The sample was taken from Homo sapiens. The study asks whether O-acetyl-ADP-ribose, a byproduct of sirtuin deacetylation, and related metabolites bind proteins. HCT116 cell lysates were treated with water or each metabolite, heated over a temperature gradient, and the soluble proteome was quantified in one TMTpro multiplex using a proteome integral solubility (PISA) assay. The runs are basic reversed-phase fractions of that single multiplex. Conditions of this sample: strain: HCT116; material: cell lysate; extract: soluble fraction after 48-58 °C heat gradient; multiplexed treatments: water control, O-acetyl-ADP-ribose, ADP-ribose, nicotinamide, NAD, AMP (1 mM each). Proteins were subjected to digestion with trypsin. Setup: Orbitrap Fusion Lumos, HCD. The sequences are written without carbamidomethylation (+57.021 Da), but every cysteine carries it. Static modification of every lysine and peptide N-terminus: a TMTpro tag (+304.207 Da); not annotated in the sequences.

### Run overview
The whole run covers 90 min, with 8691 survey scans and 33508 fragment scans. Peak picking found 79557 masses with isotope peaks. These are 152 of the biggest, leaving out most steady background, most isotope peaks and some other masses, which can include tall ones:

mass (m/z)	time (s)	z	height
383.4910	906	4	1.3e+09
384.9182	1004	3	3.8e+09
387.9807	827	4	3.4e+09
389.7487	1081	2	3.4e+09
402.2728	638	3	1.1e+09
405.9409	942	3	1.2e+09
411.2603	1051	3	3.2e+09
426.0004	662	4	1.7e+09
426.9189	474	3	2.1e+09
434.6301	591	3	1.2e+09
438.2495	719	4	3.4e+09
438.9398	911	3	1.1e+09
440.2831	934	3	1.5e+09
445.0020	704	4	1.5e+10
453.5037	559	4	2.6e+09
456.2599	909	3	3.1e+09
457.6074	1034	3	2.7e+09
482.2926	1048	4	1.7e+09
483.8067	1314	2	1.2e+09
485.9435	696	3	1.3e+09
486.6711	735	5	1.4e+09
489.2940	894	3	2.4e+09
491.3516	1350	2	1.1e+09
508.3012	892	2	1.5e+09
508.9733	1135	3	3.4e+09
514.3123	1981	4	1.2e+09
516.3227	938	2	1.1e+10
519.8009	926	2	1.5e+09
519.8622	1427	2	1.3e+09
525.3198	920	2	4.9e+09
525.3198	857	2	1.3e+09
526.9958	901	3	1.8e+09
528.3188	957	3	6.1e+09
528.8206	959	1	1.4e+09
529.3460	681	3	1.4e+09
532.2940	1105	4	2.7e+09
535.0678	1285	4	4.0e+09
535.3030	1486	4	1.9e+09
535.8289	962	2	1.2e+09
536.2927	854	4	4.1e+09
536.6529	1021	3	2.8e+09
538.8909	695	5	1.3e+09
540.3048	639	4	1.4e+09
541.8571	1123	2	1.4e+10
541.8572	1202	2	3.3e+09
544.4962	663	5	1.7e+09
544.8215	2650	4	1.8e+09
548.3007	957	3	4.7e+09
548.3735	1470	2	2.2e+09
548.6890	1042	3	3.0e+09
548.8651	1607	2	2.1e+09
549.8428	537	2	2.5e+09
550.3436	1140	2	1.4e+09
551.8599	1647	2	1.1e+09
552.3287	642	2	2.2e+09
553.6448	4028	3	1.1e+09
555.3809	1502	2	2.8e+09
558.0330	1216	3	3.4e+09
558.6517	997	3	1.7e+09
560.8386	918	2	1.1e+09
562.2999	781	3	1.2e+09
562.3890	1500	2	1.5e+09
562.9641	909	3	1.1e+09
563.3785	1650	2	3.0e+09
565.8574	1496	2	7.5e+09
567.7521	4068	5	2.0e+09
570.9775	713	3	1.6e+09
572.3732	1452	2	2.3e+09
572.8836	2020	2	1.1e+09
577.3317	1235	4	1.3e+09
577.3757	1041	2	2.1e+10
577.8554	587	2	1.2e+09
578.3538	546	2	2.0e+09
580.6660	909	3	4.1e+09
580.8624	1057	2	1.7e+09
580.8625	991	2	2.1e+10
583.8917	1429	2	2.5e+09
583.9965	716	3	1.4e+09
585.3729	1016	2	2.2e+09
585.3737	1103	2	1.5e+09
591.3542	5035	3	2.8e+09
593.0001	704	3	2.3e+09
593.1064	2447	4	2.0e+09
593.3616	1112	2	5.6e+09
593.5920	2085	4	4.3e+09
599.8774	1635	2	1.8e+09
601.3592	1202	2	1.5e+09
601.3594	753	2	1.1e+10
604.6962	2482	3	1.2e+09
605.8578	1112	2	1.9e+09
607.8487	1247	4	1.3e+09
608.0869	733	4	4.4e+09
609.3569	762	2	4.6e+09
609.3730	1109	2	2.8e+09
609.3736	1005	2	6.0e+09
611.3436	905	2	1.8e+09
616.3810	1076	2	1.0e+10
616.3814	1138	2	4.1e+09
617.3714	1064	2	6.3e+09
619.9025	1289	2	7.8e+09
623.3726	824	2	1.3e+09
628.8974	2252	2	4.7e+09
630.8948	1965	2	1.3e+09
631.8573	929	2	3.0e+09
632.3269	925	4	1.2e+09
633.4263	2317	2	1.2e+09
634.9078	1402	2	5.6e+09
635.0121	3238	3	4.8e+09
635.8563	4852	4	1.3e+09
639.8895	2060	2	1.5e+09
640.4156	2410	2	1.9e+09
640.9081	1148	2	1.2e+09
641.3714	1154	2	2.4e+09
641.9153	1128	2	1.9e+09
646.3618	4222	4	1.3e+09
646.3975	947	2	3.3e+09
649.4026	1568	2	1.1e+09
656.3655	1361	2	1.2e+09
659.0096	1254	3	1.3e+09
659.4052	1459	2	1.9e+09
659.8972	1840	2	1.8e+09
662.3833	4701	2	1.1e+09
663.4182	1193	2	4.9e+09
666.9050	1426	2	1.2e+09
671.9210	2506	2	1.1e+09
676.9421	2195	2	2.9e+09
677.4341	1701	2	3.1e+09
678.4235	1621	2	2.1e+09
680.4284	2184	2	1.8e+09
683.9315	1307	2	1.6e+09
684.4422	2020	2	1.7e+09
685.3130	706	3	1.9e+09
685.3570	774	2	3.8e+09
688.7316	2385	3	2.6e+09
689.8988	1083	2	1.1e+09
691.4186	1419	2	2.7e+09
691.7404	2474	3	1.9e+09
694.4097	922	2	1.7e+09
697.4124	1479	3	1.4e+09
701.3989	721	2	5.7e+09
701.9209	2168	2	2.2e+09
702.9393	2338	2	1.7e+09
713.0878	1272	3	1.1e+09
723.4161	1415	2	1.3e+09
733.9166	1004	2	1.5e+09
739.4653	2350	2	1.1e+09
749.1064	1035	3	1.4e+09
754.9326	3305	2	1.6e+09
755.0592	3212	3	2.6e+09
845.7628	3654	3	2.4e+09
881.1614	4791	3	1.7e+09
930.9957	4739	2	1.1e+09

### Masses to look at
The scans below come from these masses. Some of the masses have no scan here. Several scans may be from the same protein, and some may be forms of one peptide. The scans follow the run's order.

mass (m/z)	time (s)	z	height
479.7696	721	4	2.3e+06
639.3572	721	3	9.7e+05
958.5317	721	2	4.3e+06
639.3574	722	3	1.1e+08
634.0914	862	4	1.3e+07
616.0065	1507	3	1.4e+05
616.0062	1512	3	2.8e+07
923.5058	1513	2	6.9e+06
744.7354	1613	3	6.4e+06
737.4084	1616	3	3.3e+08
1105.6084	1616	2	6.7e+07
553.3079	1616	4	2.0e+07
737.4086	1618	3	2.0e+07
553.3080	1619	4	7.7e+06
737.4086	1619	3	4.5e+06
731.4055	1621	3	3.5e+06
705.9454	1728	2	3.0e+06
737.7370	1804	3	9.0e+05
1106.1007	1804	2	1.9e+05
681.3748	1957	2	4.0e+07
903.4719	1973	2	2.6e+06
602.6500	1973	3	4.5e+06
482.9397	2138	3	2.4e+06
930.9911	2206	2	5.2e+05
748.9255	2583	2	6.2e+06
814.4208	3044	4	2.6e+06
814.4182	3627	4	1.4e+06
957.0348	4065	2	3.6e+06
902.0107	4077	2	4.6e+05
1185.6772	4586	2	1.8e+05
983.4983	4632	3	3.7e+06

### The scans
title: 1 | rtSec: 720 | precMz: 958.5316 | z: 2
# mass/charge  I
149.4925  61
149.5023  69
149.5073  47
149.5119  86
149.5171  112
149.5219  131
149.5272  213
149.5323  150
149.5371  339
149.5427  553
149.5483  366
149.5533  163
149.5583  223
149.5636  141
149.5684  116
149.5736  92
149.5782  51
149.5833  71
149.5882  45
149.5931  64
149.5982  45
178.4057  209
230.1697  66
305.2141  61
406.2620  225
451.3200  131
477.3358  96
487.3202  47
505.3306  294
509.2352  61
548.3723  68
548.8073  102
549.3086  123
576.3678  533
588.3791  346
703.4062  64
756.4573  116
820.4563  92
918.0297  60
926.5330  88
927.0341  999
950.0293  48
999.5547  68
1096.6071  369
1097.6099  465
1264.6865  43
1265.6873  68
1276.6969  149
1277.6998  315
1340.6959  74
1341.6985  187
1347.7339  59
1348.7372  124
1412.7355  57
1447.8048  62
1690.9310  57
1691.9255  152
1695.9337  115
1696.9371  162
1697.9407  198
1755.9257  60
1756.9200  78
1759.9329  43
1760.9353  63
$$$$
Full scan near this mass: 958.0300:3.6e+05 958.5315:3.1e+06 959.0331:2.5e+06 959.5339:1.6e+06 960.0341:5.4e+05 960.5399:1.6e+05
Assignments:
- 451.3200: y1 +K
- 588.3791: y2 +H
- 703.4062: y3 +D
- 999.5547: y6 +PAQ
- 1096.6071: y7 +P
- 548.8073: y7++
- 1340.6959: y9 +PM(ox)
- 406.2620: b1 +T
- 505.3306: b2 +V
- 576.3678: b3 +A
- 820.4563: b5 +PM(ox)
- 1276.6969: y9-CH4SO
- 1347.7339: y10-CH4SO
- 487.3202: b2-H2O
- 756.4573: b5-CH4SO
- 1264.6865: b10-CH4SO
- 477.3358: a2
- 548.3723: a3
- 926.5330: parent-CH4SO++
- 509.2352: int(PPAQD)
- 305.2141: whole tag
- 549.3086: y7++ 13C
- 1097.6099: y7 13C
Rank 1: TVAPM(ox)PPAQDHK - 0.99
Source protein: Trifunctional purine biosynthetic protein adenosine-3 (GART, P22102)

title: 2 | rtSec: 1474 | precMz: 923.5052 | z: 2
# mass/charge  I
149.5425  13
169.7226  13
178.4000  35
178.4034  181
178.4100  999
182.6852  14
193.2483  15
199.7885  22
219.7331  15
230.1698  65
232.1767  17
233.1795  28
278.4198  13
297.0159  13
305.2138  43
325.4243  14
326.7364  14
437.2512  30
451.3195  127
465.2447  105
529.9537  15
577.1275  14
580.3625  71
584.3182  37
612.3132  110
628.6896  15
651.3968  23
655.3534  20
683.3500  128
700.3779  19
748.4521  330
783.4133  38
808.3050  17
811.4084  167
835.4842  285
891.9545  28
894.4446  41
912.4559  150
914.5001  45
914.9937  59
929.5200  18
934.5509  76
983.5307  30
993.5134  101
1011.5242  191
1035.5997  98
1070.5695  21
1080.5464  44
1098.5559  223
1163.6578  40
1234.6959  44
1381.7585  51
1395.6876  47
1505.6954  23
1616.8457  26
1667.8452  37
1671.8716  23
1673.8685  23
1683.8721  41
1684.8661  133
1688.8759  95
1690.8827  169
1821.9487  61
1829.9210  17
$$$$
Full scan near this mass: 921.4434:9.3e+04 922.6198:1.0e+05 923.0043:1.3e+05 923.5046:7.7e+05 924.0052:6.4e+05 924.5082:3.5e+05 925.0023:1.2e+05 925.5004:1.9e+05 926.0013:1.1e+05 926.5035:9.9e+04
Assignments:
- 451.3195: y1 +K
- 580.3625: y2 +E
- 651.3968: y3 +A
- 748.4521: y4 +P
- 835.4842: y5 +S
- 934.5509: y6 +V
- 1035.5997: y7 +T
- 1163.6578: y8 +Q
- 1234.6959: y9 +A
- 1381.7585: y10 +F
- 465.2447: b1 +C
- 612.3132: b2 +F
- 683.3500: b3 +A
- 811.4084: b4 +Q
- 912.4559: b5 +T
- 1011.5242: b6 +V
- 1098.5559: b7 +S
- 1395.6876: b10 +PAE
- 894.4446: b5-H2O
- 993.5134: b6-H2O
- 1080.5464: b7-H2O
- 437.2512: a1
- 584.3182: a2
- 655.3534: a3
- 783.4133: a4
- 983.5307: a6
- 914.5001: parent-H2O++
- 914.9937: parent-NH3++
- 305.2138: whole tag
Rank 1: CFAQTVSPAEK - 0.99
Source protein: Fascin (FSCN1, Q16658)

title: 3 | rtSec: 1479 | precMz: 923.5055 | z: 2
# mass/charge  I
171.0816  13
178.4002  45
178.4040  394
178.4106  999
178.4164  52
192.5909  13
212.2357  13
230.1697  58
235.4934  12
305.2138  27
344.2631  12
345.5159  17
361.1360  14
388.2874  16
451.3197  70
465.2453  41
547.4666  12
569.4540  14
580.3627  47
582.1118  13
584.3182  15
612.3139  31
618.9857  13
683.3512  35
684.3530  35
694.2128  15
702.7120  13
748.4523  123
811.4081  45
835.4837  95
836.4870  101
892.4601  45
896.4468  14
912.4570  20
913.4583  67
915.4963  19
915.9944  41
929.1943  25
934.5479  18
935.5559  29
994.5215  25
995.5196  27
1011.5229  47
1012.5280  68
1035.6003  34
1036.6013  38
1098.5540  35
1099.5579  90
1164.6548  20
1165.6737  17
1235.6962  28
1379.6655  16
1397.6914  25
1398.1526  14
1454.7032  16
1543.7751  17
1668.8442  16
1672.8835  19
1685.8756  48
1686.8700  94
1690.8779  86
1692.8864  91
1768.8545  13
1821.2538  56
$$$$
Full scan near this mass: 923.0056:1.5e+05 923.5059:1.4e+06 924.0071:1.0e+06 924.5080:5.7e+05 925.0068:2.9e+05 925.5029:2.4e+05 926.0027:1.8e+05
The same precursor as scan 2 and at about the same time. Shared peaks include scan 2's b6, b7, y1, y2, y4, y5, y6 and y7.
Assignments:
- 451.3197: y1 +K
- 580.3627: y2 +E
- 748.4523: y4 +PA
- 835.4837: y5 +S
- 934.5479: y6 +V
- 1035.6003: y7 +T
- 465.2453: b1 +C
- 612.3139: b2 +F
- 683.3512: b3 +A
- 811.4081: b4 +Q
- 912.4570: b5 +T
- 1011.5229: b6 +V
- 1098.5540: b7 +S
- 584.3182: a2
- 305.2138: whole tag
- 836.4870: y5 13C
- 1036.6013: y7 13C
Rank 1: CFAQTVSPAEK - 0.99
Source protein: Fascin (FSCN1, Q16658)

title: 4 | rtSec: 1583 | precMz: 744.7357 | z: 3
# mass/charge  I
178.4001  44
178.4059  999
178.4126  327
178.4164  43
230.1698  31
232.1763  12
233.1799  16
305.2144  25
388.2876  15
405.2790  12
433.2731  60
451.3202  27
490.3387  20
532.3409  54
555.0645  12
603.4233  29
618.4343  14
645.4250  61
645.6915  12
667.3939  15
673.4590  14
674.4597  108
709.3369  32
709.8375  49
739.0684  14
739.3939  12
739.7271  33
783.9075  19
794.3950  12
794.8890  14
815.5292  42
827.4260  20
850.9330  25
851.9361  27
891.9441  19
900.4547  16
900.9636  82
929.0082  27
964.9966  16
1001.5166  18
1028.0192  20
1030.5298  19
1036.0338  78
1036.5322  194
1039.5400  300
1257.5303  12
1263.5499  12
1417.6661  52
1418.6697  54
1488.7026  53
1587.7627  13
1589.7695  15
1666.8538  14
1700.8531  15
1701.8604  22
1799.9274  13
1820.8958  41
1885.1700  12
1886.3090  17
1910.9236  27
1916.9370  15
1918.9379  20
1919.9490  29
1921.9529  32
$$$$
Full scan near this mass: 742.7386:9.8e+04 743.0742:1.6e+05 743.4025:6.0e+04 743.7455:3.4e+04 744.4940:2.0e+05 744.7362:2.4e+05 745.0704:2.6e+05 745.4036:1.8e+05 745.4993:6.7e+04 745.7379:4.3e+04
Assignments: no assignments
Rank 1: no peptide assigned

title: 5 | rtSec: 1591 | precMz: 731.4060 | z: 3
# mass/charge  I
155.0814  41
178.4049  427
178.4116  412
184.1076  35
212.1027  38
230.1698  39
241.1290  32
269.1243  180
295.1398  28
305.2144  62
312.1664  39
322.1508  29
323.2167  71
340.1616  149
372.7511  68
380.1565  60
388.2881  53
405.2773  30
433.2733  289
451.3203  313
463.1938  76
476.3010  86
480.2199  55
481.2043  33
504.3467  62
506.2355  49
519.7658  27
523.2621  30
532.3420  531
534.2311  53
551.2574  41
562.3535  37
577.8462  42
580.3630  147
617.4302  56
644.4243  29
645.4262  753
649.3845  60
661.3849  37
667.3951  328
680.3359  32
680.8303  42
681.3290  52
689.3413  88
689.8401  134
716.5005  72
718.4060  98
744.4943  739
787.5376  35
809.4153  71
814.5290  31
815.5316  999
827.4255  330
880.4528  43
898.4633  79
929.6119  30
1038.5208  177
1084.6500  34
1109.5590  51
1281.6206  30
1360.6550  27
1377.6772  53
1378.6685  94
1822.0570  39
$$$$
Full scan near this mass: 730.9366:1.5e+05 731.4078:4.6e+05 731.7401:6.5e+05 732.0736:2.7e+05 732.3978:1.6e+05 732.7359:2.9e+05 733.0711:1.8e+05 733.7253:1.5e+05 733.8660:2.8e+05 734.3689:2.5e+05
Assignments:
- 451.3203: y1 +K
- 580.3630: y2 +E
- 667.3951: y3 +S
- 827.4255: y4 +C
- 898.4633: y5 +A
- 1038.5208: y7 +GT(-h2o)
- 519.7658: y7++
- 1109.5590: y8 +A
- 1377.6772: y11 +PGN
- 689.3413: y11++
- 433.2733: b1 +Q
- 532.3420: b2 +V
- 645.4262: b3 +L
- 744.4943: b4 +V
- 815.5316: b5 +A
- 562.3535: y2-H2O
- 649.3845: y3-H2O
- 809.4153: y4-H2O
- 1360.6550: y11-NH3
- 680.3359: y11-H2O++
- 680.8303: y11-NH3++
- 405.2773: a1
- 504.3467: a2
- 617.4302: a3
- 716.5005: a4
- 787.5376: a5
- 155.0814: int(PG)
- 212.1027: int(AGT(-h2o))
- 269.1243: int(PGN)
- 340.1616: int(APGN)
- 480.2199: int(PGNAGT(-h2o))
- 305.2144: whole tag
- 681.3290: y11-NH3++ 13C
- 689.8401: y11++ 13C
Rank 1: QVLVAPGNAGT(-h2o)ACSEK - 0.85
Source protein: Trifunctional purine biosynthetic protein adenosine-3 (GART, P22102)

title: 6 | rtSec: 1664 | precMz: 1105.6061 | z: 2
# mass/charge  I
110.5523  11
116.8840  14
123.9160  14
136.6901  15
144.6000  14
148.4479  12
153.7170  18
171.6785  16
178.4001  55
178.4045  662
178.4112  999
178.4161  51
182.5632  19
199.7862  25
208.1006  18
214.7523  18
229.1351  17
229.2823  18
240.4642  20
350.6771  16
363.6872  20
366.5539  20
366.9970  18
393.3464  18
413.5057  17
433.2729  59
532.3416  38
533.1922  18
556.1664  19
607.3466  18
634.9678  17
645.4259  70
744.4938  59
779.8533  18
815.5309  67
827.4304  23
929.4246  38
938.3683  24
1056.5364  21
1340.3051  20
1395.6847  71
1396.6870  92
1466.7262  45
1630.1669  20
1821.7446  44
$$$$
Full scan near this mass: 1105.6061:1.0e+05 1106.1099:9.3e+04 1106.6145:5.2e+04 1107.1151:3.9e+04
Compared with scan 5, the neutral mass is about 18.00 Da heavier. Recurring here: that scan's b1, b2, b3, b4, b5 and y4. Moved by the same mass: scan 5's y7 to 1056.5364, y11 to 1395.6847.
Assignments:
- 827.4304: y4
- 1056.5364: y7 +GTA
- 1395.6847: y11
- 1466.7262: y12 +A
- 433.2729: b1 +Q
- 532.3416: b2 +V
- 645.4259: b3 +L
- 744.4938: b4 +V
- 815.5309: b5 +A
- 1396.6870: y11 13C
Rank 1: QVLVAPGNAGTACSEK - 0.90
Source protein: Trifunctional purine biosynthetic protein adenosine-3 (GART, P22102)

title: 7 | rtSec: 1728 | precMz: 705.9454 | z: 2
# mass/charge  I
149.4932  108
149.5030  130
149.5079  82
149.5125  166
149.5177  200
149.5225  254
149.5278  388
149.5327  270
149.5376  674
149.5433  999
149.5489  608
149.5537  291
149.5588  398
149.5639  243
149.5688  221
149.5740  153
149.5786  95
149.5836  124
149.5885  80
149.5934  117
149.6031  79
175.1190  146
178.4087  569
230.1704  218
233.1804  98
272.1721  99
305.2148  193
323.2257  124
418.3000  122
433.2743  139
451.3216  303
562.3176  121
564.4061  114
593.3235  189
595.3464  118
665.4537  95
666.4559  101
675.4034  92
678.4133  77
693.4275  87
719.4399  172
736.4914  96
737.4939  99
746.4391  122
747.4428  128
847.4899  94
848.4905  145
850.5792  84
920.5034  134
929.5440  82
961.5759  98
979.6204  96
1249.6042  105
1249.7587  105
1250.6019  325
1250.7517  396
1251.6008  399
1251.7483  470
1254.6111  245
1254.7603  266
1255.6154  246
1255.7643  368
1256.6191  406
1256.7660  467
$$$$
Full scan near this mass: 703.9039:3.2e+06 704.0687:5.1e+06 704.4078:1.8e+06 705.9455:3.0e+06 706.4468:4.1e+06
Assignments:
- 451.3216: y1 +K
- 564.4061: y2 +L
- 665.4537: y3 +T
- 736.4914: y4 +A
- 433.2743: b1 +Q
- 562.3176: b2 +E
- 675.4034: b3 +L
- 746.4391: b4 +A
- 847.4899: b5 +T
- 305.2148: whole tag
Rank 1: QELATLK - 0.85
Source protein: General vesicular transport factor p115 (USO1, O60763)

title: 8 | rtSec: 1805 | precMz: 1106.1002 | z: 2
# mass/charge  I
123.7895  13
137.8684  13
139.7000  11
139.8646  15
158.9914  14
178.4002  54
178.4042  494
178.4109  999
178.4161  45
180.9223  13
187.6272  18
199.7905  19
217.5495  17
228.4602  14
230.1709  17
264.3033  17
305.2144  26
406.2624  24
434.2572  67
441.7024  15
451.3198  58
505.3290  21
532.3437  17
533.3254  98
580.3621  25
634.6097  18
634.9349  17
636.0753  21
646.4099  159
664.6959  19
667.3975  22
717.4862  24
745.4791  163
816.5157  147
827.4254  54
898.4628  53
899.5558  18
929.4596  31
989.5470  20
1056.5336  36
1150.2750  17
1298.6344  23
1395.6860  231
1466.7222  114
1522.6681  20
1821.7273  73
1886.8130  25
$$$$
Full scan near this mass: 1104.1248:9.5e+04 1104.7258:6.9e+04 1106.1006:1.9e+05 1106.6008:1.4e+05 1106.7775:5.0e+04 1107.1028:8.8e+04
Relative to scan 6, the neutral mass is about 0.99 Da heavier. Recurring here: scan 6's y4, y7, y11 and y12. Moved by the same mass: that scan's b1 to 434.2572, b2 to 533.3254, b3 to 646.4099, b4 to 745.4791, b5 to 816.5157.
Assignments:
- 451.3198: y1 +K
- 580.3621: y2 +E
- 667.3975: y3 +S
- 827.4254: y4 +C
- 898.4628: y5 +A
- 1056.5336: y7 +GT
- 1298.6344: y10 +GNA
- 1395.6860: y11 +P
- 1466.7222: y12 +A
- 434.2572: b1 +Q(deam)
- 533.3254: b2 +V
- 646.4099: b3 +L
- 745.4791: b4 +V
- 816.5157: b5 +A
- 406.2624: a1
- 505.3290: a2
- 717.4862: a4
- 305.2144: whole tag
Rank 1: Q(deam)VLVAPGNAGTACSEK - 0.99
Source protein: Trifunctional purine biosynthetic protein adenosine-3 (GART, P22102)

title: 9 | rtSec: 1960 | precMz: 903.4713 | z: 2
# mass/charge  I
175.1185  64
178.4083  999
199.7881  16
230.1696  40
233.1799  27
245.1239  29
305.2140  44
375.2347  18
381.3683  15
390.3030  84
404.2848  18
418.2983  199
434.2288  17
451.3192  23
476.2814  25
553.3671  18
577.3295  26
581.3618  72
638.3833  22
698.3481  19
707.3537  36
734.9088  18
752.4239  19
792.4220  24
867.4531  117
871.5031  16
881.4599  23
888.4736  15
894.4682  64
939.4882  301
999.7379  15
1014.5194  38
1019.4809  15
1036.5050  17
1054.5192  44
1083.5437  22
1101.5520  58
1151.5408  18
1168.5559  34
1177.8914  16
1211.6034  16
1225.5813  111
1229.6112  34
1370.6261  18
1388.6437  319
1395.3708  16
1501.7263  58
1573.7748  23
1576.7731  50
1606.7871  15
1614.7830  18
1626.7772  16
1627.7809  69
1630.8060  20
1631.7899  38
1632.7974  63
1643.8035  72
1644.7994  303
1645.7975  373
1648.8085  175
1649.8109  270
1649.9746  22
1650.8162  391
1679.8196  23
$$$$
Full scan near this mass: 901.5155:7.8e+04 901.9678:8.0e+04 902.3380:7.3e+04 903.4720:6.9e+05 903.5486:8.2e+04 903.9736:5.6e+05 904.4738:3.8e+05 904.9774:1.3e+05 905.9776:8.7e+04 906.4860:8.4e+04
Assignments:
- 175.1185: y1 +R
- 375.2347: y3 +IS
- 476.2814: y4 +T
- 577.3295: y5 +T
- 792.4220: y7 +SQ
- 939.4882: y8 +F
- 1054.5192: y9 +D
- 1168.5559: y10 +N
- 1225.5813: y11 +G
- 1388.6437: y12 +Y
- 418.2983: b1 +L
- 581.3618: b2 +Y
- 638.3833: b3 +G
- 752.4239: b4 +N
- 867.4531: b5 +D
- 1014.5194: b6 +F
- 1101.5520: b7 +S
- 1229.6112: b8 +Q
- 245.1239: y2-NH3
- 1036.5050: y9-H2O
- 1151.5408: y10-NH3
- 1370.6261: y12-H2O
- 1083.5437: b7-H2O
- 1211.6034: b8-H2O
- 1614.7830: b12-NH3
- 390.3030: a1
- 553.3671: a2
- 894.4682: parent-H2O++
- 305.2140: whole tag
Rank 1: LYGNDFSQTTISR - 0.99
Source protein: POU domain, class 2, transcription factor 1 (POU2F1, P14859) (or a close relative)

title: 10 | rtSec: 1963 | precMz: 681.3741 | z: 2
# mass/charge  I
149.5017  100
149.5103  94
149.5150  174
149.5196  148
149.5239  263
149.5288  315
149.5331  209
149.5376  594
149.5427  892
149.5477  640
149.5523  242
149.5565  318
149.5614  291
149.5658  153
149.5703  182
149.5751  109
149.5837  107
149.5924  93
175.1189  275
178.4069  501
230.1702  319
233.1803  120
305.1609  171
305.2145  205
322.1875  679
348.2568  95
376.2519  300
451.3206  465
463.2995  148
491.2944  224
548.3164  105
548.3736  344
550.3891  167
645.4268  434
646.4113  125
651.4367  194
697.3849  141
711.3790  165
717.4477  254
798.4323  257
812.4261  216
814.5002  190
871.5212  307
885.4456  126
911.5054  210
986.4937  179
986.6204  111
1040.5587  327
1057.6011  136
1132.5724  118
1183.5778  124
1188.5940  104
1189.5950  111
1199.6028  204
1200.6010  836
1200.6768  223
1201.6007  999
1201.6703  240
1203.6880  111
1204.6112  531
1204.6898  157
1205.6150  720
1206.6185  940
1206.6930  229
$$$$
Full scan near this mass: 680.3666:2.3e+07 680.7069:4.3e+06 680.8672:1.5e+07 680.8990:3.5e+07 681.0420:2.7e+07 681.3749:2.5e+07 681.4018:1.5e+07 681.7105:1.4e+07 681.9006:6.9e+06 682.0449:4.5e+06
Assignments:
- 175.1189: y1 +R
- 322.1875: y2 +F
- 885.4456: y7
- 986.4937: y8 +T
- 376.2519: b1 +A
- 697.3849: b4 +TGY
- 798.4323: b5 +T
- 1040.5587: b7 +LE
- 305.1609: y2-NH3
- 348.2568: a1
- 305.2145: whole tag
Rank 1: ATGYTLEFR - 0.99
Source protein: Fascin (FSCN1, Q16658)

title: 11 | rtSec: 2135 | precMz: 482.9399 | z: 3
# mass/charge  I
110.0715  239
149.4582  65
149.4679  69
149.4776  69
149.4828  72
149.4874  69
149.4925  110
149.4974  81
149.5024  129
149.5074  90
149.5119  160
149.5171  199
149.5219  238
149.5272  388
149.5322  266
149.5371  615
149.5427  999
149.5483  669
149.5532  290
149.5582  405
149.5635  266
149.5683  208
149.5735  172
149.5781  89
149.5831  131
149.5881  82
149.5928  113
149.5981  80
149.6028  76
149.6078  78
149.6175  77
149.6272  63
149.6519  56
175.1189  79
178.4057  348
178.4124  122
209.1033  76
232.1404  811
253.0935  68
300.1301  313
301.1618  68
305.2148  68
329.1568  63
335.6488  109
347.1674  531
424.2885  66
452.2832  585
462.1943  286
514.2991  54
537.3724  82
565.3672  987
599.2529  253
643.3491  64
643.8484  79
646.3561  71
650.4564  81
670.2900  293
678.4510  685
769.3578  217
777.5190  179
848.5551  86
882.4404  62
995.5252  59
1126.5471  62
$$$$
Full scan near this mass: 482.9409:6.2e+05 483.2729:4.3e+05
Assignments:
- 175.1189: y1 +R
- 232.1404: y2 +G
- 347.1674: y3 +D
- 462.1943: y4 +D
- 599.2529: y5 +H
- 300.1301: y5++
- 670.2900: y6 +A
- 335.6488: y6++
- 769.3578: y7 +V
- 882.4404: y8 +I
- 995.5252: y9 +L
- 452.2832: b1 +F
- 565.3672: b2 +L
- 678.4510: b3 +I
- 777.5190: b4 +V
- 848.5551: b5 +A
- 329.1568: y3-H2O
- 424.2885: a1
- 537.3724: a2
- 650.4564: a3
- 209.1033: int(AH)
- 253.0935: int(HD)
- 110.0715: imm H
- 305.2148: whole tag
Rank 1: FLIVAHDDGR - 0.99
Source protein: Fascin (FSCN1, Q16658)

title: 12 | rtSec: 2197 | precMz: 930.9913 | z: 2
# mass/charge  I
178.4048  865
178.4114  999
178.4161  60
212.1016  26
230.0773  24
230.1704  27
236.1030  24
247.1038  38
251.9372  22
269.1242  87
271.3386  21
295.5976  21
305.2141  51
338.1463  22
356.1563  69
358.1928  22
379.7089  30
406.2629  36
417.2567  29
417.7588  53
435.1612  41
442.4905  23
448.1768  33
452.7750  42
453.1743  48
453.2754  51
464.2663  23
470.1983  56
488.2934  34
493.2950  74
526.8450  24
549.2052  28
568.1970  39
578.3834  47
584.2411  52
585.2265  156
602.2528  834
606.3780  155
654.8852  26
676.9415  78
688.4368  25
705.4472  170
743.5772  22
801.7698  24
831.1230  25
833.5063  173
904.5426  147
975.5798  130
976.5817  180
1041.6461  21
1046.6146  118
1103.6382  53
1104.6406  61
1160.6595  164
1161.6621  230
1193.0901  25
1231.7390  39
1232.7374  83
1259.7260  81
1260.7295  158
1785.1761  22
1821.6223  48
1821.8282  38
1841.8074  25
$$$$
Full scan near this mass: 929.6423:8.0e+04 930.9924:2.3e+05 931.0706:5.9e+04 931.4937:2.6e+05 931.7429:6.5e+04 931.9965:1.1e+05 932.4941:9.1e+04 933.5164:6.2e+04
Assignments:
- 247.1038: y2 +NN
- 448.1768: y5 +GGS
- 602.2528: y7 +PG
- 406.2629: b1 +T
- 493.2950: b2 +S
- 606.3780: b3 +I
- 705.4472: b4 +V
- 833.5063: b5 +Q
- 904.5426: b6 +A
- 975.5798: b7 +A
- 1046.6146: b8 +A
- 1103.6382: b9 +G
- 1160.6595: b10 +G
- 1259.7260: b11 +V
- 230.0773: y2-NH3
- 584.2411: y7-H2O
- 585.2265: y7-NH3
- 578.3834: a3
- 1231.7390: a11
- 212.1016: int(PGG)
- 269.1242: int(PGGG)
- 356.1563: int(PGGGS)
- 470.1983: int(PGGGSN)
- 305.2141: whole tag
- 1104.6406: b9 13C
- 1161.6621: b10 13C
Rank 1: TSIVQAAAGGVPGGGSNN - 0.99
Source protein: PDZ and LIM domain protein 7 (PDLIM7, Q9NR12)

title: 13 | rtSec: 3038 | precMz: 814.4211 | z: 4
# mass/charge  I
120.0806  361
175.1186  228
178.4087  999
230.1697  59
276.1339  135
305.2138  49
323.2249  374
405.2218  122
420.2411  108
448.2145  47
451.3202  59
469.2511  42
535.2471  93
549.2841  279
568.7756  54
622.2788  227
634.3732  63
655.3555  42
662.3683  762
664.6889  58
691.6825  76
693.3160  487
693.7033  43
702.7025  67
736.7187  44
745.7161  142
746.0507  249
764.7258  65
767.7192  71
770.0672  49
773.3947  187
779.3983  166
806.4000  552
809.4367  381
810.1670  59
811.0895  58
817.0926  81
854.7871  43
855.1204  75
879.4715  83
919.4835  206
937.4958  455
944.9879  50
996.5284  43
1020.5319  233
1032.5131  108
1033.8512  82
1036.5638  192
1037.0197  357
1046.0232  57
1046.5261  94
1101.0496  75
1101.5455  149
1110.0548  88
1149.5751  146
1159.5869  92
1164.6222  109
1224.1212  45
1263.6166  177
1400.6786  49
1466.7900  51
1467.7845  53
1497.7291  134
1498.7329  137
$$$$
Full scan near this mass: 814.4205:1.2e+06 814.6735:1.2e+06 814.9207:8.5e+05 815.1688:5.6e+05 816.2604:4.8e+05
Assignments:
- 175.1186: y1 +R
- 1046.5261: y9
- 420.2411: b1 +D
- 549.2841: b2 +E
- 662.3683: b3 +L
- 809.4367: b4 +F
- 1497.7291: b10
- 634.3732: a3
- 120.0806: imm F
- 305.2138: whole tag
- 1498.7329: b10 13C
Rank 1: DELFALEQSCAQVVLQAANERNVSTR picked at isotope +2 - 0.80
Source protein: Fascin (FSCN1, Q16658), if the peptide is right

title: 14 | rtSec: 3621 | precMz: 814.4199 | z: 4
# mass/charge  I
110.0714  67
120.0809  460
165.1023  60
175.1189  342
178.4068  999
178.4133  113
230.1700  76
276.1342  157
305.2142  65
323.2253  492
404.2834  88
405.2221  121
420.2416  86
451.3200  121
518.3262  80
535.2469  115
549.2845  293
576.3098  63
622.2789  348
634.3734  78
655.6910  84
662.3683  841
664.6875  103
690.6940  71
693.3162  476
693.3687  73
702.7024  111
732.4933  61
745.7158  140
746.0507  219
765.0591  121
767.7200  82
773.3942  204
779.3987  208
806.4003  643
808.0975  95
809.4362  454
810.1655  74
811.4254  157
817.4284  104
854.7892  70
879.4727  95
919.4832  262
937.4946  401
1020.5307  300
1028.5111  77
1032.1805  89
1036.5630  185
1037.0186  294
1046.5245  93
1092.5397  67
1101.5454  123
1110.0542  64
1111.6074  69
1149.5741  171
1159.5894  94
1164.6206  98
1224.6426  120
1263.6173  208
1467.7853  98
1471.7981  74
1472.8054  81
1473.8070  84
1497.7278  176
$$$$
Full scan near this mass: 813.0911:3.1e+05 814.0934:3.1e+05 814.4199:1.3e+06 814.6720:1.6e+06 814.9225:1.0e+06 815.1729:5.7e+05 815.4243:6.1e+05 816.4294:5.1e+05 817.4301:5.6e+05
Assignments:
- 175.1189: y1 +R
- 576.3098: y5
- 1046.5245: y9
- 420.2416: b1 +D
- 549.2845: b2 +E
- 662.3683: b3 +L
- 809.4362: b4 +F
- 1497.7278: b10
- 634.3734: a3
- 120.0809: imm F
- 305.2142: whole tag
Rank 1: DELFALEQSCAQVVLQAANERNVSTR picked at isotope +2 - 0.50; or DELFALEQSCAQVVLQAAN(deam)ERNVSTR picked at isotope +1 - 0.10; or DELFALEQSCAQVVLQ(deam)AANERNVSTR picked at isotope +1 - 0.10; or DELFALEQSCAQ(deam)VVLQAANERNVSTR picked at isotope +1 - 0.05
Either deamidation, or the instrument picked a heavier isotope.
Source protein: Fascin (FSCN1, Q16658), if the peptide is right

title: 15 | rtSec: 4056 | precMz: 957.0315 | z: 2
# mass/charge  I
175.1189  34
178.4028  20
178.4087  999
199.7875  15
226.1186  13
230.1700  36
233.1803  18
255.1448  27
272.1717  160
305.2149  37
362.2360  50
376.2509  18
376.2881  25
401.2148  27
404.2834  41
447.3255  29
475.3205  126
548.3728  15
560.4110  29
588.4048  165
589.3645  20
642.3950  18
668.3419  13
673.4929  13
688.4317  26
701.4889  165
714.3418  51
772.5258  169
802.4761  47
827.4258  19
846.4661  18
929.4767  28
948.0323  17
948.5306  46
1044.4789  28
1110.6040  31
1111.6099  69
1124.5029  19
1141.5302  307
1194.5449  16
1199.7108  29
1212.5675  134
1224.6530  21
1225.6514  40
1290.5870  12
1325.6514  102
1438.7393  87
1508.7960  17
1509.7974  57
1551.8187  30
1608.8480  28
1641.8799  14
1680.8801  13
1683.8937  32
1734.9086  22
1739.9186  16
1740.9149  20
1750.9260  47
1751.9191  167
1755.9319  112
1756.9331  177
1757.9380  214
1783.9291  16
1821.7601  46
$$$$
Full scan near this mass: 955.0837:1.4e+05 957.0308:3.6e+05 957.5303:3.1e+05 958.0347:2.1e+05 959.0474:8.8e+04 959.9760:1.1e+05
Assignments:
- 175.1189: y1 +R
- 272.1717: y2 +P
- 401.2148: y3 +E
- 714.3418: y6 +PSE
- 827.4258: y7 +L
- 1044.4789: y9 +GC
- 1141.5302: y10 +P
- 1212.5675: y11 +A
- 1325.6514: y12 +L
- 1438.7393: y13 +L
- 1551.8187: y14 +L
- 362.2360: b1 +G
- 475.3205: b2 +L
- 588.4048: b3 +L
- 701.4889: b4 +L
- 772.5258: b5 +A
- 1199.7108: b9
- 1641.8799: b13
- 255.1448: y2-NH3
- 1124.5029: y10-NH3
- 447.3255: a2
- 560.4110: a3
- 673.4929: a4
- 226.1186: int(APG)
- 305.2149: whole tag
Rank 1: GLLLAPGCLPSEEPR - 0.99
Source protein: Transmembrane and coiled-coil domain-containing protein 4 (TMCO4, Q5TGY1)

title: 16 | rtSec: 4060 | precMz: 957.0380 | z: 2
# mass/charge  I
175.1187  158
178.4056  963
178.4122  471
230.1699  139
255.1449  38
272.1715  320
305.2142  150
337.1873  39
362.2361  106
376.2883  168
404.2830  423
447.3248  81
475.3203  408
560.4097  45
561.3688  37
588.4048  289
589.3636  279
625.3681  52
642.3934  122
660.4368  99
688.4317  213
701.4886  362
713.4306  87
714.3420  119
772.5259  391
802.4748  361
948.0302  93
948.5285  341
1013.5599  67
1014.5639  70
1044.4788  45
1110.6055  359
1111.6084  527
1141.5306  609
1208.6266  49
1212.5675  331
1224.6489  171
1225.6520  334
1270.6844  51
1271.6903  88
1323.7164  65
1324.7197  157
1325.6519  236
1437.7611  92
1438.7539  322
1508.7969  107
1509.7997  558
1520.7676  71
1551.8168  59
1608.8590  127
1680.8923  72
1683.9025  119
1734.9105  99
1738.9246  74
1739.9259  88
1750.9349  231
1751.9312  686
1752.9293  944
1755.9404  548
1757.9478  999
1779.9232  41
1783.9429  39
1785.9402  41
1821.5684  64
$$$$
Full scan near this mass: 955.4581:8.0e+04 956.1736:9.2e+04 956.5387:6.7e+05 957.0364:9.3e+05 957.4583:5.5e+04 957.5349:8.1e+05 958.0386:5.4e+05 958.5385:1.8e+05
Same precursor as scan 15 and at about the same time. Recurring here: scan 15's y1, y2, y6, y9, y10, y11, y12 and y14.
Assignments:
- 175.1187: y1 +R
- 272.1715: y2 +P
- 714.3420: y6
- 1044.4788: y9 +GCL
- 1141.5306: y10 +P
- 1212.5675: y11 +A
- 1325.6519: y12 +L
- 1551.8168: y14 +LL
- 362.2361: b1 +G
- 475.3203: b2 +L
- 588.4048: b3 +L
- 701.4886: b4 +L
- 772.5259: b5 +A
- 1738.9246: b14
- 255.1449: y2-NH3
- 447.3248: a2
- 560.4097: a3
- 948.0302: parent-H2O++
- 305.2142: whole tag
- 1739.9259: b14 13C
Rank 1: GLLLAPGCLPSEEPR - 0.90
Source protein: Transmembrane and coiled-coil domain-containing protein 4 (TMCO4, Q5TGY1)

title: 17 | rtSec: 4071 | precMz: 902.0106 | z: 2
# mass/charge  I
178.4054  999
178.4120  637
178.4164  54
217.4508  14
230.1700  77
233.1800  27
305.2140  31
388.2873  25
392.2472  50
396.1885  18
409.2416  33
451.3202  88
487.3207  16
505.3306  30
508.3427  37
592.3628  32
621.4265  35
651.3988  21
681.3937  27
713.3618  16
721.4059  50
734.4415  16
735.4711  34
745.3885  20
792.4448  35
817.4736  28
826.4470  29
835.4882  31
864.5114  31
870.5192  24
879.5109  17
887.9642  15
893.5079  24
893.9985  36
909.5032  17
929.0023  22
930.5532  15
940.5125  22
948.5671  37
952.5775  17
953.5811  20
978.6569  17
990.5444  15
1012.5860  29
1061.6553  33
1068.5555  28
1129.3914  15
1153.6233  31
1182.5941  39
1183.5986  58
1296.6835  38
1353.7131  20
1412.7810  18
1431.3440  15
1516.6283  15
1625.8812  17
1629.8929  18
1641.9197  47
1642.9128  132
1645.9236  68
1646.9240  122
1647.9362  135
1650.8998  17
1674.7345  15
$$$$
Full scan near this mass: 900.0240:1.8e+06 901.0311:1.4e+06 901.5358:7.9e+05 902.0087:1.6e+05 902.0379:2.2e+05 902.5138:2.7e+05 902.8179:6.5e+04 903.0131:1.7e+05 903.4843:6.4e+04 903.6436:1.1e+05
Assignments:
- 451.3202: y1 +K
- 508.3427: y2 +G
- 621.4265: y3 +L
- 735.4711: y4 +N
- 864.5114: y5 +E
- 392.2472: b1 +S
- 505.3306: b2 +L
- 592.3628: b3 +S
- 721.4059: b4 +E
- 792.4448: b5 +A
- 1068.5555: b7 +FE
- 1182.5941: b8 +N
- 487.3207: b2-H2O
- 305.2140: whole tag
Rank 1: SLSEAFENLGK - 0.90
Source protein: Holliday junction recognition protein (HJURP, Q8NCD3)

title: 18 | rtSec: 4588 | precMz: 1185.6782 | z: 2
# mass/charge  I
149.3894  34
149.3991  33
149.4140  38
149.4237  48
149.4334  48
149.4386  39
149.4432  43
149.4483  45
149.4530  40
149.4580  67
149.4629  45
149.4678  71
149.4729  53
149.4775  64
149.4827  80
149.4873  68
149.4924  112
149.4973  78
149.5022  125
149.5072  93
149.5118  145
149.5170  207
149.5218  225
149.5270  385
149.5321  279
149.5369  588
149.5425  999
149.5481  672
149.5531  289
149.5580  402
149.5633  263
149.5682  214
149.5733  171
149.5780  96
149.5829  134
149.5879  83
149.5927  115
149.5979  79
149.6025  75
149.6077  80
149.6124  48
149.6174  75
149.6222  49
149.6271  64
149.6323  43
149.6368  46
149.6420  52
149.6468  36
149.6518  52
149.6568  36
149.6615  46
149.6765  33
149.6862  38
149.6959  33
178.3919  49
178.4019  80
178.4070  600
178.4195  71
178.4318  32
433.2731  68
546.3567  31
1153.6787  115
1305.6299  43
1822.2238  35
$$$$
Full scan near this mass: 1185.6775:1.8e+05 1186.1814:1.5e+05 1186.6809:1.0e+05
Assignments:
- 433.2731: b1 +Q
- 546.3567: b2 +L
- 1153.6787: parent-CH4SO++
Rank 1: QLGPQVQQIILVSPM(ox)GVSR - 0.60
Source protein: General vesicular transport factor p115 (USO1, O60763), if the peptide is right

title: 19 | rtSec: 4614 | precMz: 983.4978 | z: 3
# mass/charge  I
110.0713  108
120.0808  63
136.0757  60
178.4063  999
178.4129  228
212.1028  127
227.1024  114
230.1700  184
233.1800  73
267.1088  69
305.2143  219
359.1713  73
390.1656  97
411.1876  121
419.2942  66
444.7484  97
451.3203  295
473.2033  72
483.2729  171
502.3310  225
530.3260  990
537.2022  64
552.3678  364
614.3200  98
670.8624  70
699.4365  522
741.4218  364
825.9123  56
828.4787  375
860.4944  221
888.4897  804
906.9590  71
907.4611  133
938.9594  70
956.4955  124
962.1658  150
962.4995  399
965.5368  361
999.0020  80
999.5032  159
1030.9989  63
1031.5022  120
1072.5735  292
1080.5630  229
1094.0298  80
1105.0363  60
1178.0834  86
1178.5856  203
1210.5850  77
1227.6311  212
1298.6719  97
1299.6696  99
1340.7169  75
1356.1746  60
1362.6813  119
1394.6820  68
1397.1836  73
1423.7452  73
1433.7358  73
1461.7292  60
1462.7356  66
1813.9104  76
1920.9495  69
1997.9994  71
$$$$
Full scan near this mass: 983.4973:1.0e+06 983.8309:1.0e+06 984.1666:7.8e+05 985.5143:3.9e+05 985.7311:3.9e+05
Assignments:
- 451.3203: y1 +K
- 552.3678: y2 +T
- 699.4365: y3 +F
- 828.4787: y4 +E
- 965.5368: y5 +H
- 483.2729: y5++
- 1080.5630: y6 +D
- 1227.6311: y7 +F
- 614.3200: y7++
- 1340.7169: y8 +I
- 670.8624: y8++
- 825.9123: y10++ +YM(ox)
- 938.9594: y12++ +PE
- 1030.9989: y14++ +PS
- 530.3260: b2 +PQ
- 741.4218: b4 +PN
- 888.4897: b5 +F
- 1072.5735: b7 +PS
- 1298.6719: b9 +PE
- 1461.7292: b10 +Y
- 1423.7452: y9-CH4SO
- 906.9590: y12-CH4SO++
- 999.0020: y14-CH4SO++
- 502.3310: a2
- 860.4944: a5
- 1433.7358: a10
- 962.1658: parent-CH4SO+++
- 212.1028: int(PN)
- 227.1024: int(PE)
- 267.1088: int(HE)
- 359.1713: int(PNF)
- 390.1656: int(PEY)
- 411.1876: int(PSPE)
- 537.2022: int(PEYM(ox))
- 110.0713: imm H
- 120.0808: imm F
- 136.0757: imm Y
- 305.2143: whole tag
- 907.4611: y12-CH4SO++ 13C
- 962.4995: parent-CH4SO+++ 13C
- 999.5032: y14-CH4SO++ 13C
- 1031.5022: y14++ 13C
- 1299.6696: b9 13C
- 1462.7356: b10 13C
Rank 1: PQPNFPSPEYM(ox)IFDHEFTK - 0.99
Source protein: General vesicular transport factor p115 (USO1, O60763)

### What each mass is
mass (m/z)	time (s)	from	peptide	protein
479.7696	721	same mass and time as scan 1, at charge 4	TVAPM(ox)PPAQDHK	GART
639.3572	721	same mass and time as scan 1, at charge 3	TVAPM(ox)PPAQDHK	GART
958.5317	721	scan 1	TVAPM(ox)PPAQDHK	GART
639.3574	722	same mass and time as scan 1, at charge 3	TVAPM(ox)PPAQDHK	GART
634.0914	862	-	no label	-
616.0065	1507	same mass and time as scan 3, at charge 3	CFAQTVSPAEK	FSCN1
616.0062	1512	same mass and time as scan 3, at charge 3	CFAQTVSPAEK	FSCN1
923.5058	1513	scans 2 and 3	CFAQTVSPAEK	FSCN1
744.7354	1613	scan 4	no label	-
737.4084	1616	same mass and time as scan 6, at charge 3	QVLVAPGNAGTACSEK	GART
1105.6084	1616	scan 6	QVLVAPGNAGTACSEK	GART
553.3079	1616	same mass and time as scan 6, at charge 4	QVLVAPGNAGTACSEK	GART
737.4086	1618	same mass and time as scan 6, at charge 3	QVLVAPGNAGTACSEK	GART
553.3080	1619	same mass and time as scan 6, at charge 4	QVLVAPGNAGTACSEK	GART
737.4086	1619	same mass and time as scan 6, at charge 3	QVLVAPGNAGTACSEK	GART
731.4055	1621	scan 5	QVLVAPGNAGT(-h2o)ACSEK	GART
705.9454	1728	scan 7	QELATLK	USO1
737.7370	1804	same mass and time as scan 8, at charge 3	Q(deam)VLVAPGNAGTACSEK	GART
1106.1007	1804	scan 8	Q(deam)VLVAPGNAGTACSEK	GART
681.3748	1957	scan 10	ATGYTLEFR	FSCN1
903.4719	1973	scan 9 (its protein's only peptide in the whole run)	LYGNDFSQTTISR	POU2F1 (or a close relative) (rests on one peptide)
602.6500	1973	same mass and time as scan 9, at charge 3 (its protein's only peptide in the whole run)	LYGNDFSQTTISR	POU2F1 (or a close relative) (rests on one peptide)
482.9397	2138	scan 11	FLIVAHDDGR	FSCN1
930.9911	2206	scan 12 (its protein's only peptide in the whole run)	TSIVQAAAGGVPGGGSNN	PDLIM7 (rests on one peptide)
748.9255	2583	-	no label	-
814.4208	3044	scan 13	DELFALEQSCAQVVLQAANERNVSTR picked at isotope +2 (uncertain)	FSCN1, if the peptide is right
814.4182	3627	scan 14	DELFALEQSCAQVVLQAANERNVSTR picked at isotope +2 (only a guess)	FSCN1, if the peptide is right
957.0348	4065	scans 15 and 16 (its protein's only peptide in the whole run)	GLLLAPGCLPSEEPR	TMCO4 (rests on one peptide)
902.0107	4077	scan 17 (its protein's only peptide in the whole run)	SLSEAFENLGK	HJURP (rests on one peptide)
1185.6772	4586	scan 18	QLGPQVQQIILVSPM(ox)GVSR (uncertain)	USO1, if the peptide is right
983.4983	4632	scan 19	PQPNFPSPEYM(ox)IFDHEFTK	USO1

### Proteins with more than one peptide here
- Scans 1, 5, 6 and 8: 2 peptides of Trifunctional purine biosynthetic protein adenosine-3 (GART, P22102). These scans cover residues 29-44 and 208-219 of its 1010 residues.
- Scans 2, 3, 10 and 11: 3 peptides of Fascin (FSCN1, Q16658). These scans cover residues 91-100, 121-131 and 209-217 of its 493 residues. Scans 13 and 14 may belong here too.
- Scans 7 and 19: 2 peptides of General vesicular transport factor p115 (USO1, O60763). These scans cover residues 597-615 and 792-798 of its 962 residues. Scan 18 may belong here too.